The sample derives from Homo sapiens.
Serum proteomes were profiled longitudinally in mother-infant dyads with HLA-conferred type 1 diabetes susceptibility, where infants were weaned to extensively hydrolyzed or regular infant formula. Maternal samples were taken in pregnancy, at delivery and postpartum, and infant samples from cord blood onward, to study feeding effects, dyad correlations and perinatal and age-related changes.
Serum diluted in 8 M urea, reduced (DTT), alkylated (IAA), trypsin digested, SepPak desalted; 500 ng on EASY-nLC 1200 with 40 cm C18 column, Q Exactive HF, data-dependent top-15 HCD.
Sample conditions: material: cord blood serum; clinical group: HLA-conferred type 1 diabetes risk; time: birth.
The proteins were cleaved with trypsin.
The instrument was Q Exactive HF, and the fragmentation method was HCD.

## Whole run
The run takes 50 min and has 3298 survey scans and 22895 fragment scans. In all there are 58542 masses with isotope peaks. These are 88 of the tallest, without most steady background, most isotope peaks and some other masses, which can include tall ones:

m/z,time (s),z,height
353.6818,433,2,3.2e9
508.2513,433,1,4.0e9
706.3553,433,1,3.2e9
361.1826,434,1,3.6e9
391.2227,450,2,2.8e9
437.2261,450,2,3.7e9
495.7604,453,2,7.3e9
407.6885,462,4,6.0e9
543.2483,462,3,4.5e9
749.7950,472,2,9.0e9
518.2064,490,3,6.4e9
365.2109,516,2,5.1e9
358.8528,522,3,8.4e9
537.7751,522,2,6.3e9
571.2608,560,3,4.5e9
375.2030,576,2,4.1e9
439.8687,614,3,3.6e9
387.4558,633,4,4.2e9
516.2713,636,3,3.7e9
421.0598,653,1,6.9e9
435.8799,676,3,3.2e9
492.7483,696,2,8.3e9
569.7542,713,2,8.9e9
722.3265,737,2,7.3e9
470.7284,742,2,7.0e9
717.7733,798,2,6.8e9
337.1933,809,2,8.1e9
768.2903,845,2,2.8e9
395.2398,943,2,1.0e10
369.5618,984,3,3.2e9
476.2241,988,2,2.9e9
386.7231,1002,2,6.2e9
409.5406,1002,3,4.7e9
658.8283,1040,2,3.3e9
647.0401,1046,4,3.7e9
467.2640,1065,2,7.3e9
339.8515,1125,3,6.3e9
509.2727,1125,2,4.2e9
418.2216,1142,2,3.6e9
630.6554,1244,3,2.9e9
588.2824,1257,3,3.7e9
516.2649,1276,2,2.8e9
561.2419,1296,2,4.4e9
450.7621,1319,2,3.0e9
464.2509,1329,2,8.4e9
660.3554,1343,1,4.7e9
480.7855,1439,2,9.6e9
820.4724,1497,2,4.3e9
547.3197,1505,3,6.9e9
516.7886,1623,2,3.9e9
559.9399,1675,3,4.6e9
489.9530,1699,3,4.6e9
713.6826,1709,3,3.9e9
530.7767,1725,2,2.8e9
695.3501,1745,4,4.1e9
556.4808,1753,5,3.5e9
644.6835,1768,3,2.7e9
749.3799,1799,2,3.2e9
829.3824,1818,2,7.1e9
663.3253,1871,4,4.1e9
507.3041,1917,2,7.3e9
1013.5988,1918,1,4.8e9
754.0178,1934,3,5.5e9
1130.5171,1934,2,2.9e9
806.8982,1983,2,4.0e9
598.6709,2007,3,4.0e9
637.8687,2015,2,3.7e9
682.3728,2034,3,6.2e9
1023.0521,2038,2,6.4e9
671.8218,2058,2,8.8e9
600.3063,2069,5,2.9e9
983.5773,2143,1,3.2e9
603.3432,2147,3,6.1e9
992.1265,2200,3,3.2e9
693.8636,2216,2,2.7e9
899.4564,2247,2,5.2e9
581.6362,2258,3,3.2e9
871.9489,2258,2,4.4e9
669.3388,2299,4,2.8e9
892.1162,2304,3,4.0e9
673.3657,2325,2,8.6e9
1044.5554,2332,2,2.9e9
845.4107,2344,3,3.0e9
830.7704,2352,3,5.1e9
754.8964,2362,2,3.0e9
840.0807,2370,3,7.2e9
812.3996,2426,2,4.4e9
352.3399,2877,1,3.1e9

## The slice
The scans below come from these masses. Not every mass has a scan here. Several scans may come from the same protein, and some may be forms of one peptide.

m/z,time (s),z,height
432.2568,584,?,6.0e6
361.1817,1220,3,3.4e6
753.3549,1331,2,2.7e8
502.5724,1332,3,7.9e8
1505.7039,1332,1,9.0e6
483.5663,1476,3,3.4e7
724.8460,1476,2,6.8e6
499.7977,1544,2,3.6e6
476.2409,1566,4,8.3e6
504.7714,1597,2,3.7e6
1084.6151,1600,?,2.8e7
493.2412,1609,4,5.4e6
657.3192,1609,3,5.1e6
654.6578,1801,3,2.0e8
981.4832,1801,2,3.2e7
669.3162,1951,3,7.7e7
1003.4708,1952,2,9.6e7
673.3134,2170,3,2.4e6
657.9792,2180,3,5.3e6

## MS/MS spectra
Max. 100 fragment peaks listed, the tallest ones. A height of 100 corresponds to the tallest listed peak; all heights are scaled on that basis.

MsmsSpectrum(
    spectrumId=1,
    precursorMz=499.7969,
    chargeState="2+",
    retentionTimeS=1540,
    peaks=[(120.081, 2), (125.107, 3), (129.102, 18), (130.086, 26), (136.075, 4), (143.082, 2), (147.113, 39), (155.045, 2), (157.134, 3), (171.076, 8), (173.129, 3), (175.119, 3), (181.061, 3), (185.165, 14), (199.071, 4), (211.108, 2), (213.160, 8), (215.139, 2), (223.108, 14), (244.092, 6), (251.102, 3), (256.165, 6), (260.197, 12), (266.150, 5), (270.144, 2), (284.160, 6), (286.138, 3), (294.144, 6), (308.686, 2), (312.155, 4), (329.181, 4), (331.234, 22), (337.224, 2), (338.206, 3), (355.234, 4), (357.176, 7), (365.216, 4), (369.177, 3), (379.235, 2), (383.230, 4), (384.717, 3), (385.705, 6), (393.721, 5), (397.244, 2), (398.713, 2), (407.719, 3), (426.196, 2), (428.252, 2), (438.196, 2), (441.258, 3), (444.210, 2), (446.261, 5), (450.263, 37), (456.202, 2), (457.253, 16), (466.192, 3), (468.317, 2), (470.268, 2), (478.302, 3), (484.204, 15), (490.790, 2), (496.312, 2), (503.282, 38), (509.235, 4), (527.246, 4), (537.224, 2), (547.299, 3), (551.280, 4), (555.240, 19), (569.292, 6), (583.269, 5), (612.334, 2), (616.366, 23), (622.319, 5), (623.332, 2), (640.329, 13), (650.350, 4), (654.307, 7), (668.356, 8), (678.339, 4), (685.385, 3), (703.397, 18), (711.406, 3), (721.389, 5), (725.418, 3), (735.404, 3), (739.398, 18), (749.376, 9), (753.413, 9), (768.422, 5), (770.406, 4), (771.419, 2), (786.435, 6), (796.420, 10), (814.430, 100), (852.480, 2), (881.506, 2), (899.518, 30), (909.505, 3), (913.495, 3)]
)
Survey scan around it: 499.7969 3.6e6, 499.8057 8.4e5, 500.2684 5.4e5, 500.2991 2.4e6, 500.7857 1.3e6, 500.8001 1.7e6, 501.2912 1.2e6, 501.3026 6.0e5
First choice: VLT[Dehydrated]SLGDAIK
Certainty: probable
Not ruled out: -
Source protein: Hemoglobin subunit gamma-2 (HBG2, P69892) (or a close relative)
Marked peaks:
- 147.113: y(1)
- 503.282: y(5)
- 450.263: y(9) 2+
- 899.518: y(9)
- 130.086: y(1)-NH3
- 616.366: y(6)
- 331.234: y(3)
- 739.398: b(8)
- 129.102: y(1)-H2O
- 703.397: y(7)
- 185.165: a(2)
- 260.197: y(2)
- 668.356: b(7)
- 213.160: b(2)
- 171.076: internal T[Dehydrated]S
- 357.176: internal LGDA
- 284.160: internal LT[Dehydrated]S
- 786.435: y(8)
- 244.092: internal GDA
- 266.150: internal LT[Dehydrated]S-H2O
- 768.422: y(8)-H2O
- 721.389: b(8)-H2O
- 446.261: y(4)
- 393.721: y(8) 2+
- 355.234: a(4)
- 365.216: b(4)-H2O
- 383.230: b(4)
- 650.350: b(7)-H2O
- 685.385: y(7)-H2O
- 384.717: y(8)-H2O 2+
- 286.138: internal LGD
- 478.302: b(5)-H2O
- 711.406: a(8)
- 441.258: y(9)-H2O 2+
- 496.312: b(5)
- 852.480: b(9)
- 143.082: internal T[Dehydrated]S-CO
- 397.244: internal LT[Dehydrated]SL
- 881.506: y(9)-H2O
- 490.790: precursor-H2O 2+
- 308.686: y(6) 2+
- 428.252: y(4)-H2O
- 468.317: a(5)

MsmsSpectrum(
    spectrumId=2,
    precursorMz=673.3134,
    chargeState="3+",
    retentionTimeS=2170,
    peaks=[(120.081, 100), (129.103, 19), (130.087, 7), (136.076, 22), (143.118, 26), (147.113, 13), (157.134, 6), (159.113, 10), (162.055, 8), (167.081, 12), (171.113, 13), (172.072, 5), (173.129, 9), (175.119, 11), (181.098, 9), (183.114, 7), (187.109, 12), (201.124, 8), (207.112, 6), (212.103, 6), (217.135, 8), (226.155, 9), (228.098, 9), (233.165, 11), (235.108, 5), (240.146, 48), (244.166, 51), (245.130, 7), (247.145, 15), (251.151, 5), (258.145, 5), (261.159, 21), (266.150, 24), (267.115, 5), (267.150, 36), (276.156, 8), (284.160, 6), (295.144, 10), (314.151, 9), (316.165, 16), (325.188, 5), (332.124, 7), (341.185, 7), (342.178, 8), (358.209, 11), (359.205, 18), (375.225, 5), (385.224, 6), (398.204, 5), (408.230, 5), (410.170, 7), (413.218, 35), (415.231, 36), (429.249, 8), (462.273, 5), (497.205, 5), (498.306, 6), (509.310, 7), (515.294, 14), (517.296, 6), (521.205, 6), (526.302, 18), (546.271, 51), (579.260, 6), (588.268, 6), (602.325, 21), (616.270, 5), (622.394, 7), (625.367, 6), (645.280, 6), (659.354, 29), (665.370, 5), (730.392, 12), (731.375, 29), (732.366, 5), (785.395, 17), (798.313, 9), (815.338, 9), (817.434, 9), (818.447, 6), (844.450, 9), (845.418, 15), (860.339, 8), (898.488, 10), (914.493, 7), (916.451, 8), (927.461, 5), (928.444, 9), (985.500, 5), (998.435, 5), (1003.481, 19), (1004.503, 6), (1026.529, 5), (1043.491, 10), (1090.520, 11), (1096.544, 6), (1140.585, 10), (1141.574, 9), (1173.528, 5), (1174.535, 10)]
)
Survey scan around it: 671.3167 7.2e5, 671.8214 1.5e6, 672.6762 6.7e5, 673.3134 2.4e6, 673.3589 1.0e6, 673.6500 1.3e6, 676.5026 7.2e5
First choice: FFDSFGNLSSAS[Formyl]AIMGNPK
Certainty: probable
Not ruled out: -
Source protein: Hemoglobin subunit gamma-2 (HBG2, P69892) (or a close relative)
Marked peaks:
- 120.081: imm(F)
- 244.166: y(2)
- 546.271: y(5)
- 267.150: a(2)
- 415.231: y(4)
- 659.354: y(6)
- 1003.481: y(10)
- 129.103: y(1)-H2O
- 845.418: y(8)
- 147.113: y(1)
- 730.392: y(7)
- 1090.520: y(11)
- 358.209: y(3)
- 295.144: b(2)
- 226.155: y(2)-H2O
- 798.313: b(7)-NH3
- 815.338: b(7)
- 916.451: y(9)
- 341.185: y(3)-NH3
- 130.087: y(1)-NH3
- 410.170: b(3)
- 497.205: b(4)
- 398.204: y(4)-NH3
- 1173.528: b(11)

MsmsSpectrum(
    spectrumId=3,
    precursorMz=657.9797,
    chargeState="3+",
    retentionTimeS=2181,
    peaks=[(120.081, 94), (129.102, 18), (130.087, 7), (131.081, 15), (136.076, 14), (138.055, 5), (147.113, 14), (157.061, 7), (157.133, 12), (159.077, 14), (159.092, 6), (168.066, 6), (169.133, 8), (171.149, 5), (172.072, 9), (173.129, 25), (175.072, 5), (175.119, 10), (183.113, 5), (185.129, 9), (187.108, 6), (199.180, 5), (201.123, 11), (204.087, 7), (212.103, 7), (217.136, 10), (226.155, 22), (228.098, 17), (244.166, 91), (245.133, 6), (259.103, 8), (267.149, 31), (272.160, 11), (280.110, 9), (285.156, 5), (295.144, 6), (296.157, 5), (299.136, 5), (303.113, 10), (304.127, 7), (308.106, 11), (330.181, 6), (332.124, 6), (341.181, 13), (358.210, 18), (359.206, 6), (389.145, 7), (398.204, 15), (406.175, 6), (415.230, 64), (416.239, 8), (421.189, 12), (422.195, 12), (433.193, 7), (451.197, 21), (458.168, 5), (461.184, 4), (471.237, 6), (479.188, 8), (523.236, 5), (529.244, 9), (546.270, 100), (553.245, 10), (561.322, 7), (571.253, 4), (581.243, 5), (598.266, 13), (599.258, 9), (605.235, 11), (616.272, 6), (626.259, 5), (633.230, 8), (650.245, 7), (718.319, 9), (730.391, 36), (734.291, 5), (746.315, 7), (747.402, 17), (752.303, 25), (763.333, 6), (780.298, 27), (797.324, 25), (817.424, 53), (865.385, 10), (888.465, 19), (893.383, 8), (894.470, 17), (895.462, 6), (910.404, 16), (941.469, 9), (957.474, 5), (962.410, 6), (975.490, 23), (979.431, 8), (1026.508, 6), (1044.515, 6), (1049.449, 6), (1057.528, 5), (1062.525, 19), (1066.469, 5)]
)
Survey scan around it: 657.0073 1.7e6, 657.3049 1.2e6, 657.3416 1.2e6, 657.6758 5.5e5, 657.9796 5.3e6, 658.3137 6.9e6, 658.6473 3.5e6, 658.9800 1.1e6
Compared with scan 2, this peptide measures about 46.00 Da lighter. The peaks in common include that scan's b(2), y(1), y(2), y(3), y(4), y(5) and y(7).
First choice: FFD[Dehydrated]SFGNLSSASAIMGNPK
Certainty: uncertain
Not ruled out: FFDS[Dehydrated]FGNLSSASAIMGNPK - outside chance
Source protein: Hemoglobin subunit gamma-2 (HBG2, P69892) (or a close relative)
Marked peaks for the leading candidate:
- 546.270: y(5)
- 120.081: imm(F)
- 244.166: y(2)
- 415.230: y(4)
- 817.424: y(8)
- 730.391: y(7)
- 267.149: a(2)
- 780.298: b(7)-NH3
- 797.324: b(7)
- 173.129: internal LS-CO
- 975.490: y(10)
- 226.155: y(2)-H2O
- 451.197: a(4)
- 1062.525: y(11)
- 888.465: y(9)
- 358.210: y(3)
- 129.102: y(1)-H2O
- 910.404: b(8)
- 131.081: internal SA-CO
- 398.204: y(4)-NH3
- 147.113: y(1)
- 159.077: internal SA
- 598.266: a(5)
- 341.181: y(3)-NH3
- 157.133: internal AI-CO
- 272.160: internal SAI
- 201.123: internal LS
- 217.136: internal IM-CO
- 303.113: internal MGN
- 529.244: y(5)-NH3
- 185.129: internal AI
- 172.072: internal GN
- 979.431: b(9)-H2O
- 893.383: b(8)-NH3
- 479.188: b(4)
- 157.061: internal SS-H2O
- 389.145: internal D[Dehydrated]SFG
- 212.103: internal NP
- 130.087: y(1)-NH3
- 245.133: internal IM
- 295.144: b(2)
- 1044.515: y(11)-H2O
- 332.124: internal FD[Dehydrated]S
- 330.181: y(6) 2+
- 406.175: internal SFGN
- 285.156: internal GNL
- 175.072: internal SS
- 183.113: internal LS-H2O
- 957.474: y(10)-H2O
- 1066.469: b(10)-H2O
- 626.259: b(5)
- 461.184: b(4)-H2O

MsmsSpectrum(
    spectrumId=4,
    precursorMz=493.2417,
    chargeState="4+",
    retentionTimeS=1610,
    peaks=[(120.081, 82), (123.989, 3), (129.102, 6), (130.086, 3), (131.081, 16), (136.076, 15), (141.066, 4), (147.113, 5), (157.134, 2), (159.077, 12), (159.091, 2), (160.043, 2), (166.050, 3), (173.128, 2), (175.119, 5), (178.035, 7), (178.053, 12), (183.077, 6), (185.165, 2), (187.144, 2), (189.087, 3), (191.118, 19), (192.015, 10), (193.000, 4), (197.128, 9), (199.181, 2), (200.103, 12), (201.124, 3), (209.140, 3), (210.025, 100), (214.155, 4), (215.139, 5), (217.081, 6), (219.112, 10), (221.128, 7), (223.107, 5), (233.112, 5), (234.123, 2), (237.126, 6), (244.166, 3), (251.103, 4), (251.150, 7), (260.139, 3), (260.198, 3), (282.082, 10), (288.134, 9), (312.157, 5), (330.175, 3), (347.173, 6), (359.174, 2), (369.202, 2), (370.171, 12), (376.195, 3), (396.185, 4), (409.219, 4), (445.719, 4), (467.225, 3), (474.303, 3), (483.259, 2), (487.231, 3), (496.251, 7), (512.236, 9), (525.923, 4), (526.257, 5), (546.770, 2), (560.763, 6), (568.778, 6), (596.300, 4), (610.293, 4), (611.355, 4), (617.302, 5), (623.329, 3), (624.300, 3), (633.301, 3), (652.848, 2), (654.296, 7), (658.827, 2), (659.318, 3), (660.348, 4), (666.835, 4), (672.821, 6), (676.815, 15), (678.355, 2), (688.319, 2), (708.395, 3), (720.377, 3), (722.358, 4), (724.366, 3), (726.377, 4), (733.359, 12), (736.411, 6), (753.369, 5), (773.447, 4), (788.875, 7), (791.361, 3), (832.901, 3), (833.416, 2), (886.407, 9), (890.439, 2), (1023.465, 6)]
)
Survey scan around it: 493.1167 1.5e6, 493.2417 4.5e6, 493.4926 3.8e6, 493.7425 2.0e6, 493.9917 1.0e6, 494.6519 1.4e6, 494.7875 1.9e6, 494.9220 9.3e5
First choice: GTFAQLSELHC[Carbamidomethyl]DKLHVD
Certainty: secure
Not ruled out: -
Source protein: Hemoglobin subunit gamma-2 (HBG2, P69892) (or a close relative)
Marked peaks:
- 120.081: imm(F)
- 131.081: a(2)
- 676.815: y(11) 2+
- 370.171: y(3)
- 159.077: b(2)
- 733.359: y(12) 2+
- 886.407: y(7)
- 512.236: y(8) 2+
- 288.134: b(3)-H2O
- 788.875: y(13)-NH3 2+
- 568.778: y(9) 2+
- 347.173: internal FAQ
- 1023.465: y(8)
- 233.112: y(2)
- 141.066: b(2)-H2O
- 611.355: y(5)
- 726.377: y(6)
- 487.231: b(5)-H2O
- 832.901: y(14) 2+
- 467.225: internal SELH
- 633.301: y(10) 2+
- 624.300: y(10)-H2O 2+
- 359.174: b(4)-H2O
- 483.259: y(4)

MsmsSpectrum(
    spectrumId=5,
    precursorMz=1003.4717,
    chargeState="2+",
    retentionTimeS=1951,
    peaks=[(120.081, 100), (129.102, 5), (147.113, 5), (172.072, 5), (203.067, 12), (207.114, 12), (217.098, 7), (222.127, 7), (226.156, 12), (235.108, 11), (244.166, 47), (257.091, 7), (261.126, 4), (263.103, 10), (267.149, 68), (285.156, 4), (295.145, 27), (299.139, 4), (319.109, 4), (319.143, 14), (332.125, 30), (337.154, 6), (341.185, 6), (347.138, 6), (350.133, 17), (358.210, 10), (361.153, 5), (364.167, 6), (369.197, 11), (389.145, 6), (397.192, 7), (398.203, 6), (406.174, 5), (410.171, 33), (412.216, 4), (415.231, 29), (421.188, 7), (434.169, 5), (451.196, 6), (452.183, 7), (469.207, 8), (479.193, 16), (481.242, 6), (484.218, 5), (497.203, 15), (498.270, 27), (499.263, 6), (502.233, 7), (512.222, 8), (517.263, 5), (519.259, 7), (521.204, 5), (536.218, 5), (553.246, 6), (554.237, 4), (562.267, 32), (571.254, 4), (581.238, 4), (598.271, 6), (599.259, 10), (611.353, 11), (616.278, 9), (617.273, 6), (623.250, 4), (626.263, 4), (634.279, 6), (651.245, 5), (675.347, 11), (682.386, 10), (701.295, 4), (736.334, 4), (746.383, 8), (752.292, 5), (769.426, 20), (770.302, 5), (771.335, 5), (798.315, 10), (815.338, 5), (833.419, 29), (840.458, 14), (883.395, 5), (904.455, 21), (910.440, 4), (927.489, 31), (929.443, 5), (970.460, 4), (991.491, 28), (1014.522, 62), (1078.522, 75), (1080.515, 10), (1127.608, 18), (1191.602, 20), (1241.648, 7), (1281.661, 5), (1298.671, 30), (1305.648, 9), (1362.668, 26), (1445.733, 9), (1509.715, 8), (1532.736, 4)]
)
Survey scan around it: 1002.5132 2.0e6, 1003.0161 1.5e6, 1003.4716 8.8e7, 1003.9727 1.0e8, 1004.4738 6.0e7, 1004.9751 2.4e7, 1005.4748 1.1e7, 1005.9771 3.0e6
Relative to scan 2, the neutral mass is about 11.99 Da lighter. Recurring here: scan 2's b(2), b(3), b(4), b(7), y(1), y(2), y(3) and y(4). Shifted by that mass: that scan's y(8) to 833.419, y(9) to 904.455, y(10) to 991.491, y(11) to 1078.522.
First choice: FFDSFGNLSSASAIM[Oxidation]GNPK
Certainty: secure
Not ruled out: -
Source protein: Hemoglobin subunit gamma-2 (HBG2, P69892) (or a close relative)
Marked peaks:
- 120.081: imm(F)
- 1078.522: y(11)
- 267.149: a(2)
- 1014.522: y(11)-CH4SO
- 244.166: y(2)
- 410.171: b(3)
- 562.267: y(5)
- 927.489: y(10)-CH4SO
- 1298.671: y(14)-CH4SO
- 332.125: internal FDS-H2O
- 415.231: y(4)
- 833.419: y(8)
- 991.491: y(10)
- 295.145: b(2)
- 498.270: y(5)-CH4SO
- 1362.668: y(14)
- 904.455: y(9)
- 1191.602: y(12)
- 769.426: y(8)-CH4SO
- 1127.608: y(12)-CH4SO
- 350.133: internal FDS
- 479.193: b(4)-H2O
- 497.203: b(4)
- 840.458: y(9)-CH4SO
- 319.143: internal FGN
- 203.067: internal DS
- 226.156: y(2)-H2O
- 207.114: internal SF-CO
- 675.347: y(6)
- 611.353: y(6)-CH4SO
- 235.108: internal SF
- 798.315: b(7)-NH3
- 682.386: y(7)-CH4SO
- 358.210: y(3)
- 263.103: internal FD
- 1445.733: y(15)-CH4SO
- 1305.648: y(13)
- 746.383: y(7)
- 469.207: a(4)
- 217.098: internal SF-H2O
- 1241.648: y(13)-CH4SO
- 398.203: y(4)-NH3
- 341.185: y(3)-NH3
- 406.174: internal SFGN
- 147.113: y(1)
- 129.102: y(1)-H2O
- 172.072: internal GN
- 815.338: b(7)
- 626.263: b(5)-H2O
- 285.156: internal GNL
- 319.109: internal M[Oxidation]GN
- 701.295: b(6)
- 261.126: internal IM[Oxidation]

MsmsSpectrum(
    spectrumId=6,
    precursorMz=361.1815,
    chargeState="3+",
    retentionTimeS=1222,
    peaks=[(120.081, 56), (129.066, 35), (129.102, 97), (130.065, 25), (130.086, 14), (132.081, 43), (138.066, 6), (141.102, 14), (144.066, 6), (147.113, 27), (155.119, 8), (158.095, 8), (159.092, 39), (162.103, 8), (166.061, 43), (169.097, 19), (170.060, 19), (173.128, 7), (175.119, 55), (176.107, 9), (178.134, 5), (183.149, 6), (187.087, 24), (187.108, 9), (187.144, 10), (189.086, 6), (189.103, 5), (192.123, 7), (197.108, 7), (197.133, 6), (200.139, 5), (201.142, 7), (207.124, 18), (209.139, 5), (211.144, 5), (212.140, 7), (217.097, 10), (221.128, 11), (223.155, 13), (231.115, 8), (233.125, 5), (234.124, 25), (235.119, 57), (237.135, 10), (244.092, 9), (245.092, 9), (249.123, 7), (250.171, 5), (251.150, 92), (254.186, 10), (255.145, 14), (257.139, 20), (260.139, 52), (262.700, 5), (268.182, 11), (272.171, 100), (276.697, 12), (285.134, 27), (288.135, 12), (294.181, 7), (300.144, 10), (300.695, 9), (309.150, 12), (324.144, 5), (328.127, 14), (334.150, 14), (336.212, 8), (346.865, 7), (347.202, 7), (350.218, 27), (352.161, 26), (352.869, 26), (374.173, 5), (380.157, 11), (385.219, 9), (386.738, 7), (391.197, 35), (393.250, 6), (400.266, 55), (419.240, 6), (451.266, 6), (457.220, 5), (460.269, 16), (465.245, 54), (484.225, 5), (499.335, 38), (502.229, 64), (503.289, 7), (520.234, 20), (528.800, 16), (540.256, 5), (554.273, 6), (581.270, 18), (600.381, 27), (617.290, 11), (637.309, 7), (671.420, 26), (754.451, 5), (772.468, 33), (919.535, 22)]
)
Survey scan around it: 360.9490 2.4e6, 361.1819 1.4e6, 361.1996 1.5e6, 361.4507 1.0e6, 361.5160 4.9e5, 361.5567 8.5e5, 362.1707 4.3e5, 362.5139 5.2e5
First choice: LHVDPEN[Ammonia-loss]FK
Certainty: favoured
Not ruled out: -
Source protein: Hemoglobin subunit gamma-2 (HBG2, P69892) (or a close relative), if the peptide is right
Marked peaks:
- 129.102: y(1)-H2O
- 251.150: b(2)
- 502.229: y(4)-H2O
- 120.081: imm(F)
- 465.245: b(4)
- 391.197: y(3)
- 350.218: b(3)
- 147.113: y(1)
- 352.161: internal HVD
- 130.086: y(1)-NH3
- 223.155: a(2)
- 309.150: y(5) 2+
- 617.290: y(5)
- 300.144: y(5)-H2O 2+
- 294.181: y(2)
- 233.125: b(4) 2+
- 374.173: y(3)-NH3

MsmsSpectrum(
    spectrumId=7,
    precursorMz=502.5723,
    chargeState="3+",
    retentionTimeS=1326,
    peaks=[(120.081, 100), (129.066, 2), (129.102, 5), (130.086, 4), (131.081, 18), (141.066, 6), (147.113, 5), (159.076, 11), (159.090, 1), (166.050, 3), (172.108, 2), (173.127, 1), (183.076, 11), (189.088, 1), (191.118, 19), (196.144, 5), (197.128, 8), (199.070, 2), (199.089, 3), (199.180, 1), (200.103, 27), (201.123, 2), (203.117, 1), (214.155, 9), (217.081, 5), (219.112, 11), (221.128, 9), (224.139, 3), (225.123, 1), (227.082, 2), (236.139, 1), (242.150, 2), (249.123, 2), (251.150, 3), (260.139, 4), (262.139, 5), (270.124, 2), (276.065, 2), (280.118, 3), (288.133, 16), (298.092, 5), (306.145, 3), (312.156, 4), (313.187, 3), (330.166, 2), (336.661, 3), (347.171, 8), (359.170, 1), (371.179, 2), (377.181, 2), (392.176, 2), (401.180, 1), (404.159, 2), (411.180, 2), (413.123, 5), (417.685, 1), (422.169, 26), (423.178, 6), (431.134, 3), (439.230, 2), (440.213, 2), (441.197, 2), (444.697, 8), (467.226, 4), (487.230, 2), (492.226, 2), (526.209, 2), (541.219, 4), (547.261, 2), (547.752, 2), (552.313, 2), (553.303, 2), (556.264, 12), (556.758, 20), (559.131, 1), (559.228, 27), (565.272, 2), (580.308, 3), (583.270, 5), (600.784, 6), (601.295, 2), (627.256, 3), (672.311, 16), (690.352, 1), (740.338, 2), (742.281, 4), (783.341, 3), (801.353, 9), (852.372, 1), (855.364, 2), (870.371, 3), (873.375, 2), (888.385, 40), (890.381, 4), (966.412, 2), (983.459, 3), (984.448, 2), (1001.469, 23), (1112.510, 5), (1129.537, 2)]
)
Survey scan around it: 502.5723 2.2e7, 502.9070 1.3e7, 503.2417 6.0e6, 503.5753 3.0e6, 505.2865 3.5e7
Relative to scan 4, the neutral mass is about 464.24 Da lighter. Shared peaks include that scan's b(2). Moved by the same mass, divided by the ion's charge: scan 4's y(5) to 147.113 (y(1) here), y(6) to 262.139 (y(2) here), y(7) to 422.169 (y(3) here), y(8) to 559.228 (y(4) here), y(8) 2+ to 280.118 (y(4) 2+ here).
First choice: GTFAQLSELHC[Carbamidomethyl]DK
Certainty: secure
Not ruled out: -
Source protein: Hemoglobin subunit gamma-2 (HBG2, P69892) (or a close relative)
Marked peaks:
- 120.081: imm(F)
- 888.385: y(7)
- 559.228: y(4)
- 200.103: internal AQ
- 422.169: y(3)
- 1001.469: y(8)
- 556.758: y(9)-NH3 2+
- 191.118: internal FA-CO
- 131.081: a(2)
- 288.133: b(3)-H2O
- 672.311: y(5)
- 556.264: y(9)-H2O 2+
- 159.076: b(2)
- 219.112: internal FA
- 801.353: y(6)
- 214.155: internal QL-CO
- 221.128: internal TF-CO
- 347.171: internal FAQ
- 444.697: y(7) 2+
- 600.784: y(10) 2+
- 141.066: b(2)-H2O
- 147.113: y(1)
- 217.081: internal SE
- 129.102: y(1)-H2O
- 262.139: y(2)
- 413.123: internal HC[Carbamidomethyl]D
- 1112.510: y(9)-NH3
- 467.226: internal SELH
- 130.086: y(1)-NH3
- 541.219: y(4)-H2O
- 312.156: internal LSE-H2O
- 306.145: b(3)
- 783.341: y(6)-H2O
- 870.371: y(7)-H2O
- 280.118: y(4) 2+
- 983.459: y(8)-H2O
- 313.187: internal AQL
- 251.150: internal LH
- 336.661: y(5) 2+
- 526.209: internal LHC[Carbamidomethyl]D
- 242.150: internal QL
- 392.176: y(6)-H2O 2+
- 199.070: internal SE-H2O
- 330.166: internal LSE
- 984.448: y(8)-NH3
- 201.123: internal LS
- 601.295: b(6)-NH3
- 249.123: internal TF
- 565.272: y(9) 2+
- 487.230: b(5)-H2O
- 377.181: b(4)
- 172.108: internal AQ-CO
- 411.180: internal LHC[Carbamidomethyl]
- 276.065: internal C[Carbamidomethyl]D
- 1129.537: y(9)
- 404.159: y(3)-H2O
- 359.170: b(4)-H2O
- 173.127: internal LS-CO
- 401.180: y(6) 2+
- 189.088: internal SE-CO

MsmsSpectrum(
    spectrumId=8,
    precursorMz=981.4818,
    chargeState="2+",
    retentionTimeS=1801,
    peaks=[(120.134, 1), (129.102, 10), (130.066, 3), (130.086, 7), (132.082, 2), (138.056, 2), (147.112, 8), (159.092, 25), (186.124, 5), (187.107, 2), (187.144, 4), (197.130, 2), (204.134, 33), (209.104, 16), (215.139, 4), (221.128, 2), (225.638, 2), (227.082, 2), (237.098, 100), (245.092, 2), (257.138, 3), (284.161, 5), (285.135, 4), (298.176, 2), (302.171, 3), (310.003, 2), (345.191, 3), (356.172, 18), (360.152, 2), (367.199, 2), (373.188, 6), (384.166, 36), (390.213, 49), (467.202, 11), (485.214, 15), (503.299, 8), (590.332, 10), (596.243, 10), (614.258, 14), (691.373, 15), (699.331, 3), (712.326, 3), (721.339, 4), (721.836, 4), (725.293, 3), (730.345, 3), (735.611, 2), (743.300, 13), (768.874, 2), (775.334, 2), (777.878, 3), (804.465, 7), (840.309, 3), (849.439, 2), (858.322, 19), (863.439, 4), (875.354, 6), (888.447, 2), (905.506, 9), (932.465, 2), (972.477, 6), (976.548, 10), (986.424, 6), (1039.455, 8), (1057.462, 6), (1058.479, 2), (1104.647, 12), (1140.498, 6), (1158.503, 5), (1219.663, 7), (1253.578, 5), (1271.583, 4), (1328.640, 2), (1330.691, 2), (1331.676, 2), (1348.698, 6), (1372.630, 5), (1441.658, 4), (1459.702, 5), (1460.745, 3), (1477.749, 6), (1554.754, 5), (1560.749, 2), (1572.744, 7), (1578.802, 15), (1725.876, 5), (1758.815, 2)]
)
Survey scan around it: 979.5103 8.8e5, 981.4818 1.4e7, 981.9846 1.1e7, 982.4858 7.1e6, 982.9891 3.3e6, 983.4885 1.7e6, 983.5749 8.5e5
First choice: [Acetyl]-GHFTEEDKATITSLWGK
Certainty: secure
Not ruled out: -
Source protein: Hemoglobin subunit gamma-2 (HBG2, P69892) (or a close relative)
Marked peaks:
- 237.098: b(2)
- 390.213: y(3)
- 384.166: b(3)
- 204.134: y(2)
- 159.092: imm(W)
- 858.322: b(7)
- 356.172: a(3)
- 209.104: a(2)
- 485.214: b(4)
- 691.373: y(6)
- 1578.802: y(14)
- 614.258: b(5)
- 743.300: b(6)
- 1104.647: y(10)
- 467.202: b(4)-H2O
- 596.243: b(5)-H2O
- 590.332: y(5)
- 129.102: y(1)-H2O
- 976.548: y(9)
- 905.506: y(8)
- 147.112: y(1)
- 503.299: y(4)
- 1039.455: b(9)-H2O
- 1572.744: b(14)
- 130.086: y(1)-NH3
- 1219.663: y(11)
- 804.465: y(7)
- 1477.749: y(13)
- 972.477: precursor-H2O 2+
- 1057.462: b(9)
- 986.424: b(8)
- 1348.698: y(12)
- 373.188: y(3)-NH3
- 1140.498: b(10)-H2O
- 1253.578: b(11)-H2O
- 1725.876: y(15)
- 186.124: y(2)-H2O
- 1158.503: b(10)
- 284.161: internal ITS-H2O
- 1372.630: b(12)
- 1554.754: b(14)-H2O
- 215.139: internal TI
- 285.135: internal HF
- 187.144: internal TI-CO
- 1271.583: b(11)
- 863.439: y(15) 2+
- 721.836: b(13)-NH3 2+
- 721.339: b(13)-H2O 2+
- 1441.658: b(13)-H2O
- 1460.745: y(13)-NH3
- 725.293: b(6)-H2O
- 257.138: internal HF-CO
- 777.878: b(14)-H2O 2+
- 730.345: b(13) 2+
- 840.309: b(7)-H2O
- 302.171: internal ITS
- 1330.691: y(12)-H2O
- 1758.815: b(15)
- 197.130: internal TI-H2O
- 1331.676: y(12)-NH3
- 187.107: y(2)-NH3

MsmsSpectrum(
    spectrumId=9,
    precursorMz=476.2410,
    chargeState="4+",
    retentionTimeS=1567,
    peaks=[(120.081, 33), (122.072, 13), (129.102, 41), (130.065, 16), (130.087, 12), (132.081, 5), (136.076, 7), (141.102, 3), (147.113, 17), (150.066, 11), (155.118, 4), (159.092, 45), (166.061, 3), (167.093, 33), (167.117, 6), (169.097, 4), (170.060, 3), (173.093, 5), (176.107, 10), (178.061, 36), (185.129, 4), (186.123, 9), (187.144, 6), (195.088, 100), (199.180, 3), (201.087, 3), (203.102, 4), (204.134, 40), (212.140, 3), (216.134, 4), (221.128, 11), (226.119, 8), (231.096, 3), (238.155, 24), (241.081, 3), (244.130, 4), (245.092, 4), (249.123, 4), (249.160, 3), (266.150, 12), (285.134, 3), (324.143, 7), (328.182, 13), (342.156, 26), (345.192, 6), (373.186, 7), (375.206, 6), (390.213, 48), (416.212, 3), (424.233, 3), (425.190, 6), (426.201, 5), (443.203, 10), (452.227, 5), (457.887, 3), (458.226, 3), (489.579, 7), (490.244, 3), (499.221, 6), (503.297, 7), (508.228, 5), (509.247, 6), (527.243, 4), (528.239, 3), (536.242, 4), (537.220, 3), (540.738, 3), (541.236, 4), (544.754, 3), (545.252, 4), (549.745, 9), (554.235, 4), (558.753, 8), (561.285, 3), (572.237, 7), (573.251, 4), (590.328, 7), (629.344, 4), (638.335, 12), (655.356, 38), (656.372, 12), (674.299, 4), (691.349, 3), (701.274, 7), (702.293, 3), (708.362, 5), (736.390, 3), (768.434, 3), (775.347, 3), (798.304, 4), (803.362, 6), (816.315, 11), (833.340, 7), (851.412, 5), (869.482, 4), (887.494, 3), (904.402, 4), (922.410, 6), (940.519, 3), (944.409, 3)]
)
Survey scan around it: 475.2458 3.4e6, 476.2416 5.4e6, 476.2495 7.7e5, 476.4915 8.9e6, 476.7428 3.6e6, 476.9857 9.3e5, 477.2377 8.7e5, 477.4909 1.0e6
Compared with scan 8, the neutral mass is about 60.01 Da lighter. The peaks in common include scan 8's y(1), y(2), y(3), y(4) and y(5).
First choice: GHFTEEDKATIT[Dehydrated]SLWGK
Certainty: favoured
Not ruled out: GHFTEEDKAT[Dehydrated]ITSLWGK - outside chance
Source protein: Hemoglobin subunit gamma-2 (HBG2, P69892) (or a close relative)
Marked peaks for the leading candidate:
- 195.088: b(2)
- 390.213: y(3)
- 159.092: imm(W)
- 129.102: y(1)-H2O
- 204.134: y(2)
- 655.356: y(6)-H2O
- 167.093: a(2)
- 120.081: imm(F)
- 342.156: b(3)
- 147.113: y(1)
- 328.182: y(6)-H2O 2+
- 130.087: y(1)-NH3
- 221.128: internal FT-CO
- 816.315: b(7)
- 443.203: b(4)
- 549.745: b(10)-H2O 2+
- 186.123: y(2)-H2O
- 558.753: b(10) 2+
- 503.297: y(4)
- 590.328: y(5)
- 324.143: b(3)-H2O
- 373.186: y(3)-NH3
- 425.190: b(4)-H2O
- 499.221: b(9)-H2O 2+
- 508.228: b(9) 2+
- 173.093: internal AT
- 249.123: internal FT
- 554.235: b(5)-H2O
- 203.102: internal TE-CO
- 216.134: internal DK-CO
- 244.130: internal DK
- 798.304: b(7)-H2O
- 869.482: y(8)-H2O
- 231.096: internal TE
- 285.134: internal HF
- 940.519: y(9)-H2O
- 944.409: b(8)
- 768.434: y(7)-H2O
- 416.212: internal DKAT
- 887.494: y(8)

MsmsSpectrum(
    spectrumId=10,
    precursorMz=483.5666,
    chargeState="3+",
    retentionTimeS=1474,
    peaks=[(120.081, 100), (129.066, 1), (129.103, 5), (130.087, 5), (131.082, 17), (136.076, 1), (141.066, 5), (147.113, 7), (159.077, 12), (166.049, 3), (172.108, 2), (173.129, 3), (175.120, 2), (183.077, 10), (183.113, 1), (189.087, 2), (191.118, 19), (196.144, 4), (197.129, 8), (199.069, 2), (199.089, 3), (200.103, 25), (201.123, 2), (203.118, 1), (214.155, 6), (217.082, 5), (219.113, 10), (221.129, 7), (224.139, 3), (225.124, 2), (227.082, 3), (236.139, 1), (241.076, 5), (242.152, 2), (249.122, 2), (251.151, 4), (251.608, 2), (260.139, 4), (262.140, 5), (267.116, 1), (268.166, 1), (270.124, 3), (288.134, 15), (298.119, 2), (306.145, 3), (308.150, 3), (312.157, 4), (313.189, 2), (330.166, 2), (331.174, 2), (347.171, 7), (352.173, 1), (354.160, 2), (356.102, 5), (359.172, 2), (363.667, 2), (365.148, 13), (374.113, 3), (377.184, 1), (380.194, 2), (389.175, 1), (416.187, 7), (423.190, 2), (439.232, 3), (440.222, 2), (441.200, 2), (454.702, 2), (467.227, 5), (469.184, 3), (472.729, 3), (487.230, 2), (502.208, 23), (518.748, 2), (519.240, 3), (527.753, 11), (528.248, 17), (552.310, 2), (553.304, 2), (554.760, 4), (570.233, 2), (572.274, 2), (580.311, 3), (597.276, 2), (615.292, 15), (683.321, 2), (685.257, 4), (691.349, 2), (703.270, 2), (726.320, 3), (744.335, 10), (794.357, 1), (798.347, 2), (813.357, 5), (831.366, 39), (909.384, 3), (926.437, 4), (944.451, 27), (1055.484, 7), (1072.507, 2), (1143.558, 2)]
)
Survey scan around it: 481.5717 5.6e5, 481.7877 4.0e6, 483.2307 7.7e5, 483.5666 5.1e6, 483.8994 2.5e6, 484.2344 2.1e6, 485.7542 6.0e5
Compared with scan 7, this peptide measures about 57.02 Da lighter. Recurring here: scan 7's b(2), b(3), b(4), y(1) and y(2). Shifted by that mass, divided by the ion's charge: that scan's y(3) to 365.148, y(4) to 502.208, y(4) 2+ to 251.608, y(5) to 615.292, y(5) 2+ to 308.150.
First choice: GTFAQLSELHCDK
Certainty: secure
Not ruled out: -
Source protein: Hemoglobin subunit gamma-2 (HBG2, P69892) (or a close relative)
Marked peaks:
- 120.081: imm(F)
- 831.366: y(7)
- 944.451: y(8)
- 200.103: internal AQ
- 502.208: y(4)
- 191.118: internal FA-CO
- 131.082: a(2)
- 528.248: y(9)-NH3 2+
- 615.292: y(5)
- 288.134: b(3)-H2O
- 365.148: y(3)
- 159.077: b(2)
- 527.753: y(9)-H2O 2+
- 183.077: y(3) 2+
- 219.113: internal FA
- 744.335: y(6)
- 221.129: internal TF-CO
- 347.171: internal FAQ
- 147.113: y(1)
- 1055.484: y(9)-NH3
- 416.187: y(7) 2+
- 214.155: internal QL-CO
- 262.140: y(2)
- 130.087: y(1)-NH3
- 141.066: b(2)-H2O
- 356.102: internal HCD
- 129.103: y(1)-H2O
- 217.082: internal SE
- 241.076: internal HC
- 467.227: internal SELH
- 813.357: y(7)-H2O
- 926.437: y(8)-H2O
- 251.151: internal LH
- 312.157: internal LSE-H2O
- 472.729: y(8) 2+
- 306.145: b(3)
- 726.320: y(6)-H2O
- 308.150: y(5) 2+
- 173.129: internal LS-CO
- 469.184: internal LHCD
- 572.274: y(10) 2+
- 330.166: internal LSE
- 242.152: internal QL
- 201.123: internal LS
- 487.230: b(5)-H2O
- 597.276: y(5)-H2O
- 1072.507: y(9)
- 251.608: y(4) 2+
- 189.087: internal SE-CO
- 249.122: internal TF
- 172.108: internal AQ-CO
- 354.160: internal LHC
- 363.667: y(6)-H2O 2+
- 313.189: internal AQL
- 380.194: internal ELH
- 359.172: b(4)-H2O
- 377.184: b(4)
- 183.113: internal LS-H2O

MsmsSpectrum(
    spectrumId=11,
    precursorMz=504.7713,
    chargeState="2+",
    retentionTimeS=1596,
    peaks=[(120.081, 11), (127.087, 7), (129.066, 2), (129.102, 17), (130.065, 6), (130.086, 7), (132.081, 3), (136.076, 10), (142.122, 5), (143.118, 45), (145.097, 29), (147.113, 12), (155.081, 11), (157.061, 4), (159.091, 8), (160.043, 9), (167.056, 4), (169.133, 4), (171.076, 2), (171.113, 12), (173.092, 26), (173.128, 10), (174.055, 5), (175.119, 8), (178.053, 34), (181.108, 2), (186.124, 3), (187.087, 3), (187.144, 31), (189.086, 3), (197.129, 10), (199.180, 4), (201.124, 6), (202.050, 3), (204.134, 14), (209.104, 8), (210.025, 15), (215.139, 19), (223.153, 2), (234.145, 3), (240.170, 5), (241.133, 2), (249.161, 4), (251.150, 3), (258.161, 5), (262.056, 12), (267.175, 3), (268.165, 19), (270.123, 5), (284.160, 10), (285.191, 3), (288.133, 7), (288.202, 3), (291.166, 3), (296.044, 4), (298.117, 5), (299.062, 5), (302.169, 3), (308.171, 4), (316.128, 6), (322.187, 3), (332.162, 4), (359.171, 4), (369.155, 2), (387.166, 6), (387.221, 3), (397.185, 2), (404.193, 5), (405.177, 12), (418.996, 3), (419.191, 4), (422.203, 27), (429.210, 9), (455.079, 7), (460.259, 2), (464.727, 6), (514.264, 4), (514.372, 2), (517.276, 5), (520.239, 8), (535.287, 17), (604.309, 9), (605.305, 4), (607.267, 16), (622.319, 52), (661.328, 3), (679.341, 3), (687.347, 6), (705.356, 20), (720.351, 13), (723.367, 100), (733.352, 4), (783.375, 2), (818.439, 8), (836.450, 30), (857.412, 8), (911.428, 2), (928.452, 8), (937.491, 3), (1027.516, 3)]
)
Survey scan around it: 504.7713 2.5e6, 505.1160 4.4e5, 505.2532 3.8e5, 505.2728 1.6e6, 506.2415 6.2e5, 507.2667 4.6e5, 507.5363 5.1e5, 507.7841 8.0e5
First choice: ATITSLW[Dioxidation]GK
Certainty: probable
Not ruled out: -
Source protein: Hemoglobin subunit gamma-2 (HBG2, P69892) (or a close relative)
Marked peaks:
- 723.367: y(6)
- 622.319: y(5)
- 187.144: internal TI-CO
- 836.450: y(7)
- 145.097: a(2)
- 422.203: y(3)
- 173.092: b(2)
- 705.356: y(6)-H2O
- 215.139: internal TI
- 268.165: b(3)-H2O
- 129.102: y(1)-H2O
- 535.287: y(4)
- 204.134: y(2)
- 405.177: y(3)-NH3
- 147.113: y(1)
- 155.081: b(2)-H2O
- 173.128: internal SL-CO
- 284.160: internal ITS-H2O
- 197.129: internal TI-H2O
- 604.309: y(5)-H2O
- 159.091: imm(W)
- 520.239: internal TSLW[Dioxidation]
- 818.439: y(7)-H2O
- 130.086: y(1)-NH3
- 201.124: internal SL
- 404.193: y(3)-H2O
- 517.276: y(4)-H2O
- 419.191: internal SLW[Dioxidation]
- 332.162: internal LW[Dioxidation]
- 186.124: y(2)-H2O
- 937.491: y(8)
- 189.086: internal TS
- 302.169: internal ITS
- 387.221: b(4)
- 171.076: internal TS-H2O

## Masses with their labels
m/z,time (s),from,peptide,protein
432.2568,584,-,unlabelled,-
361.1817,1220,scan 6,LHVDPEN[Ammonia-loss]FK (uncertain),"HBG2 (or a close relative), if the peptide is right"
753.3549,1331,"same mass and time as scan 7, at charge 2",GTFAQLSELHC[Carbamidomethyl]DK,HBG2 (or a close relative)
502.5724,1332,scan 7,GTFAQLSELHC[Carbamidomethyl]DK,HBG2 (or a close relative)
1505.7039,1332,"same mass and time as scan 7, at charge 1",GTFAQLSELHC[Carbamidomethyl]DK,HBG2 (or a close relative)
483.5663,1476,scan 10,GTFAQLSELHCDK,HBG2 (or a close relative)
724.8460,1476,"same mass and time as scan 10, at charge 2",GTFAQLSELHCDK,HBG2 (or a close relative)
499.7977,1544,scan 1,VLT[Dehydrated]SLGDAIK,HBG2 (or a close relative)
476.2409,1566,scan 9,GHFTEEDKATIT[Dehydrated]SLWGK (site uncertain),HBG2 (or a close relative)
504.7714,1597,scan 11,ATITSLW[Dioxidation]GK,HBG2 (or a close relative)
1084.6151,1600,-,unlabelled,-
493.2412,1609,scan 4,GTFAQLSELHC[Carbamidomethyl]DKLHVD,HBG2 (or a close relative)
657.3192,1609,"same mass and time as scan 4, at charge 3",GTFAQLSELHC[Carbamidomethyl]DKLHVD,HBG2 (or a close relative)
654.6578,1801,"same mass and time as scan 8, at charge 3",[Acetyl]-GHFTEEDKATITSLWGK,HBG2 (or a close relative)
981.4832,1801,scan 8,[Acetyl]-GHFTEEDKATITSLWGK,HBG2 (or a close relative)
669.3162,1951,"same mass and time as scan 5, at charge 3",FFDSFGNLSSASAIM[Oxidation]GNPK,HBG2 (or a close relative)
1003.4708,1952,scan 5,FFDSFGNLSSASAIM[Oxidation]GNPK,HBG2 (or a close relative)
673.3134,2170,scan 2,FFDSFGNLSSAS[Formyl]AIMGNPK,HBG2 (or a close relative)
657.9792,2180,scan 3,FFD[Dehydrated]SFGNLSSASAIMGNPK (site uncertain),HBG2 (or a close relative)

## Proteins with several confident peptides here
- Scans 1, 2, 3, 4, 5, 7, 8, 9, 10 and 11: 6 peptides of Hemoglobin subunit gamma-2 (HBG2, P69892). These scans cover residues 2-18, 42-60, 68-77 and 84-100 of its 147 residues. 5 of the peptides could also come from a close relative. Scan 6 may belong here too.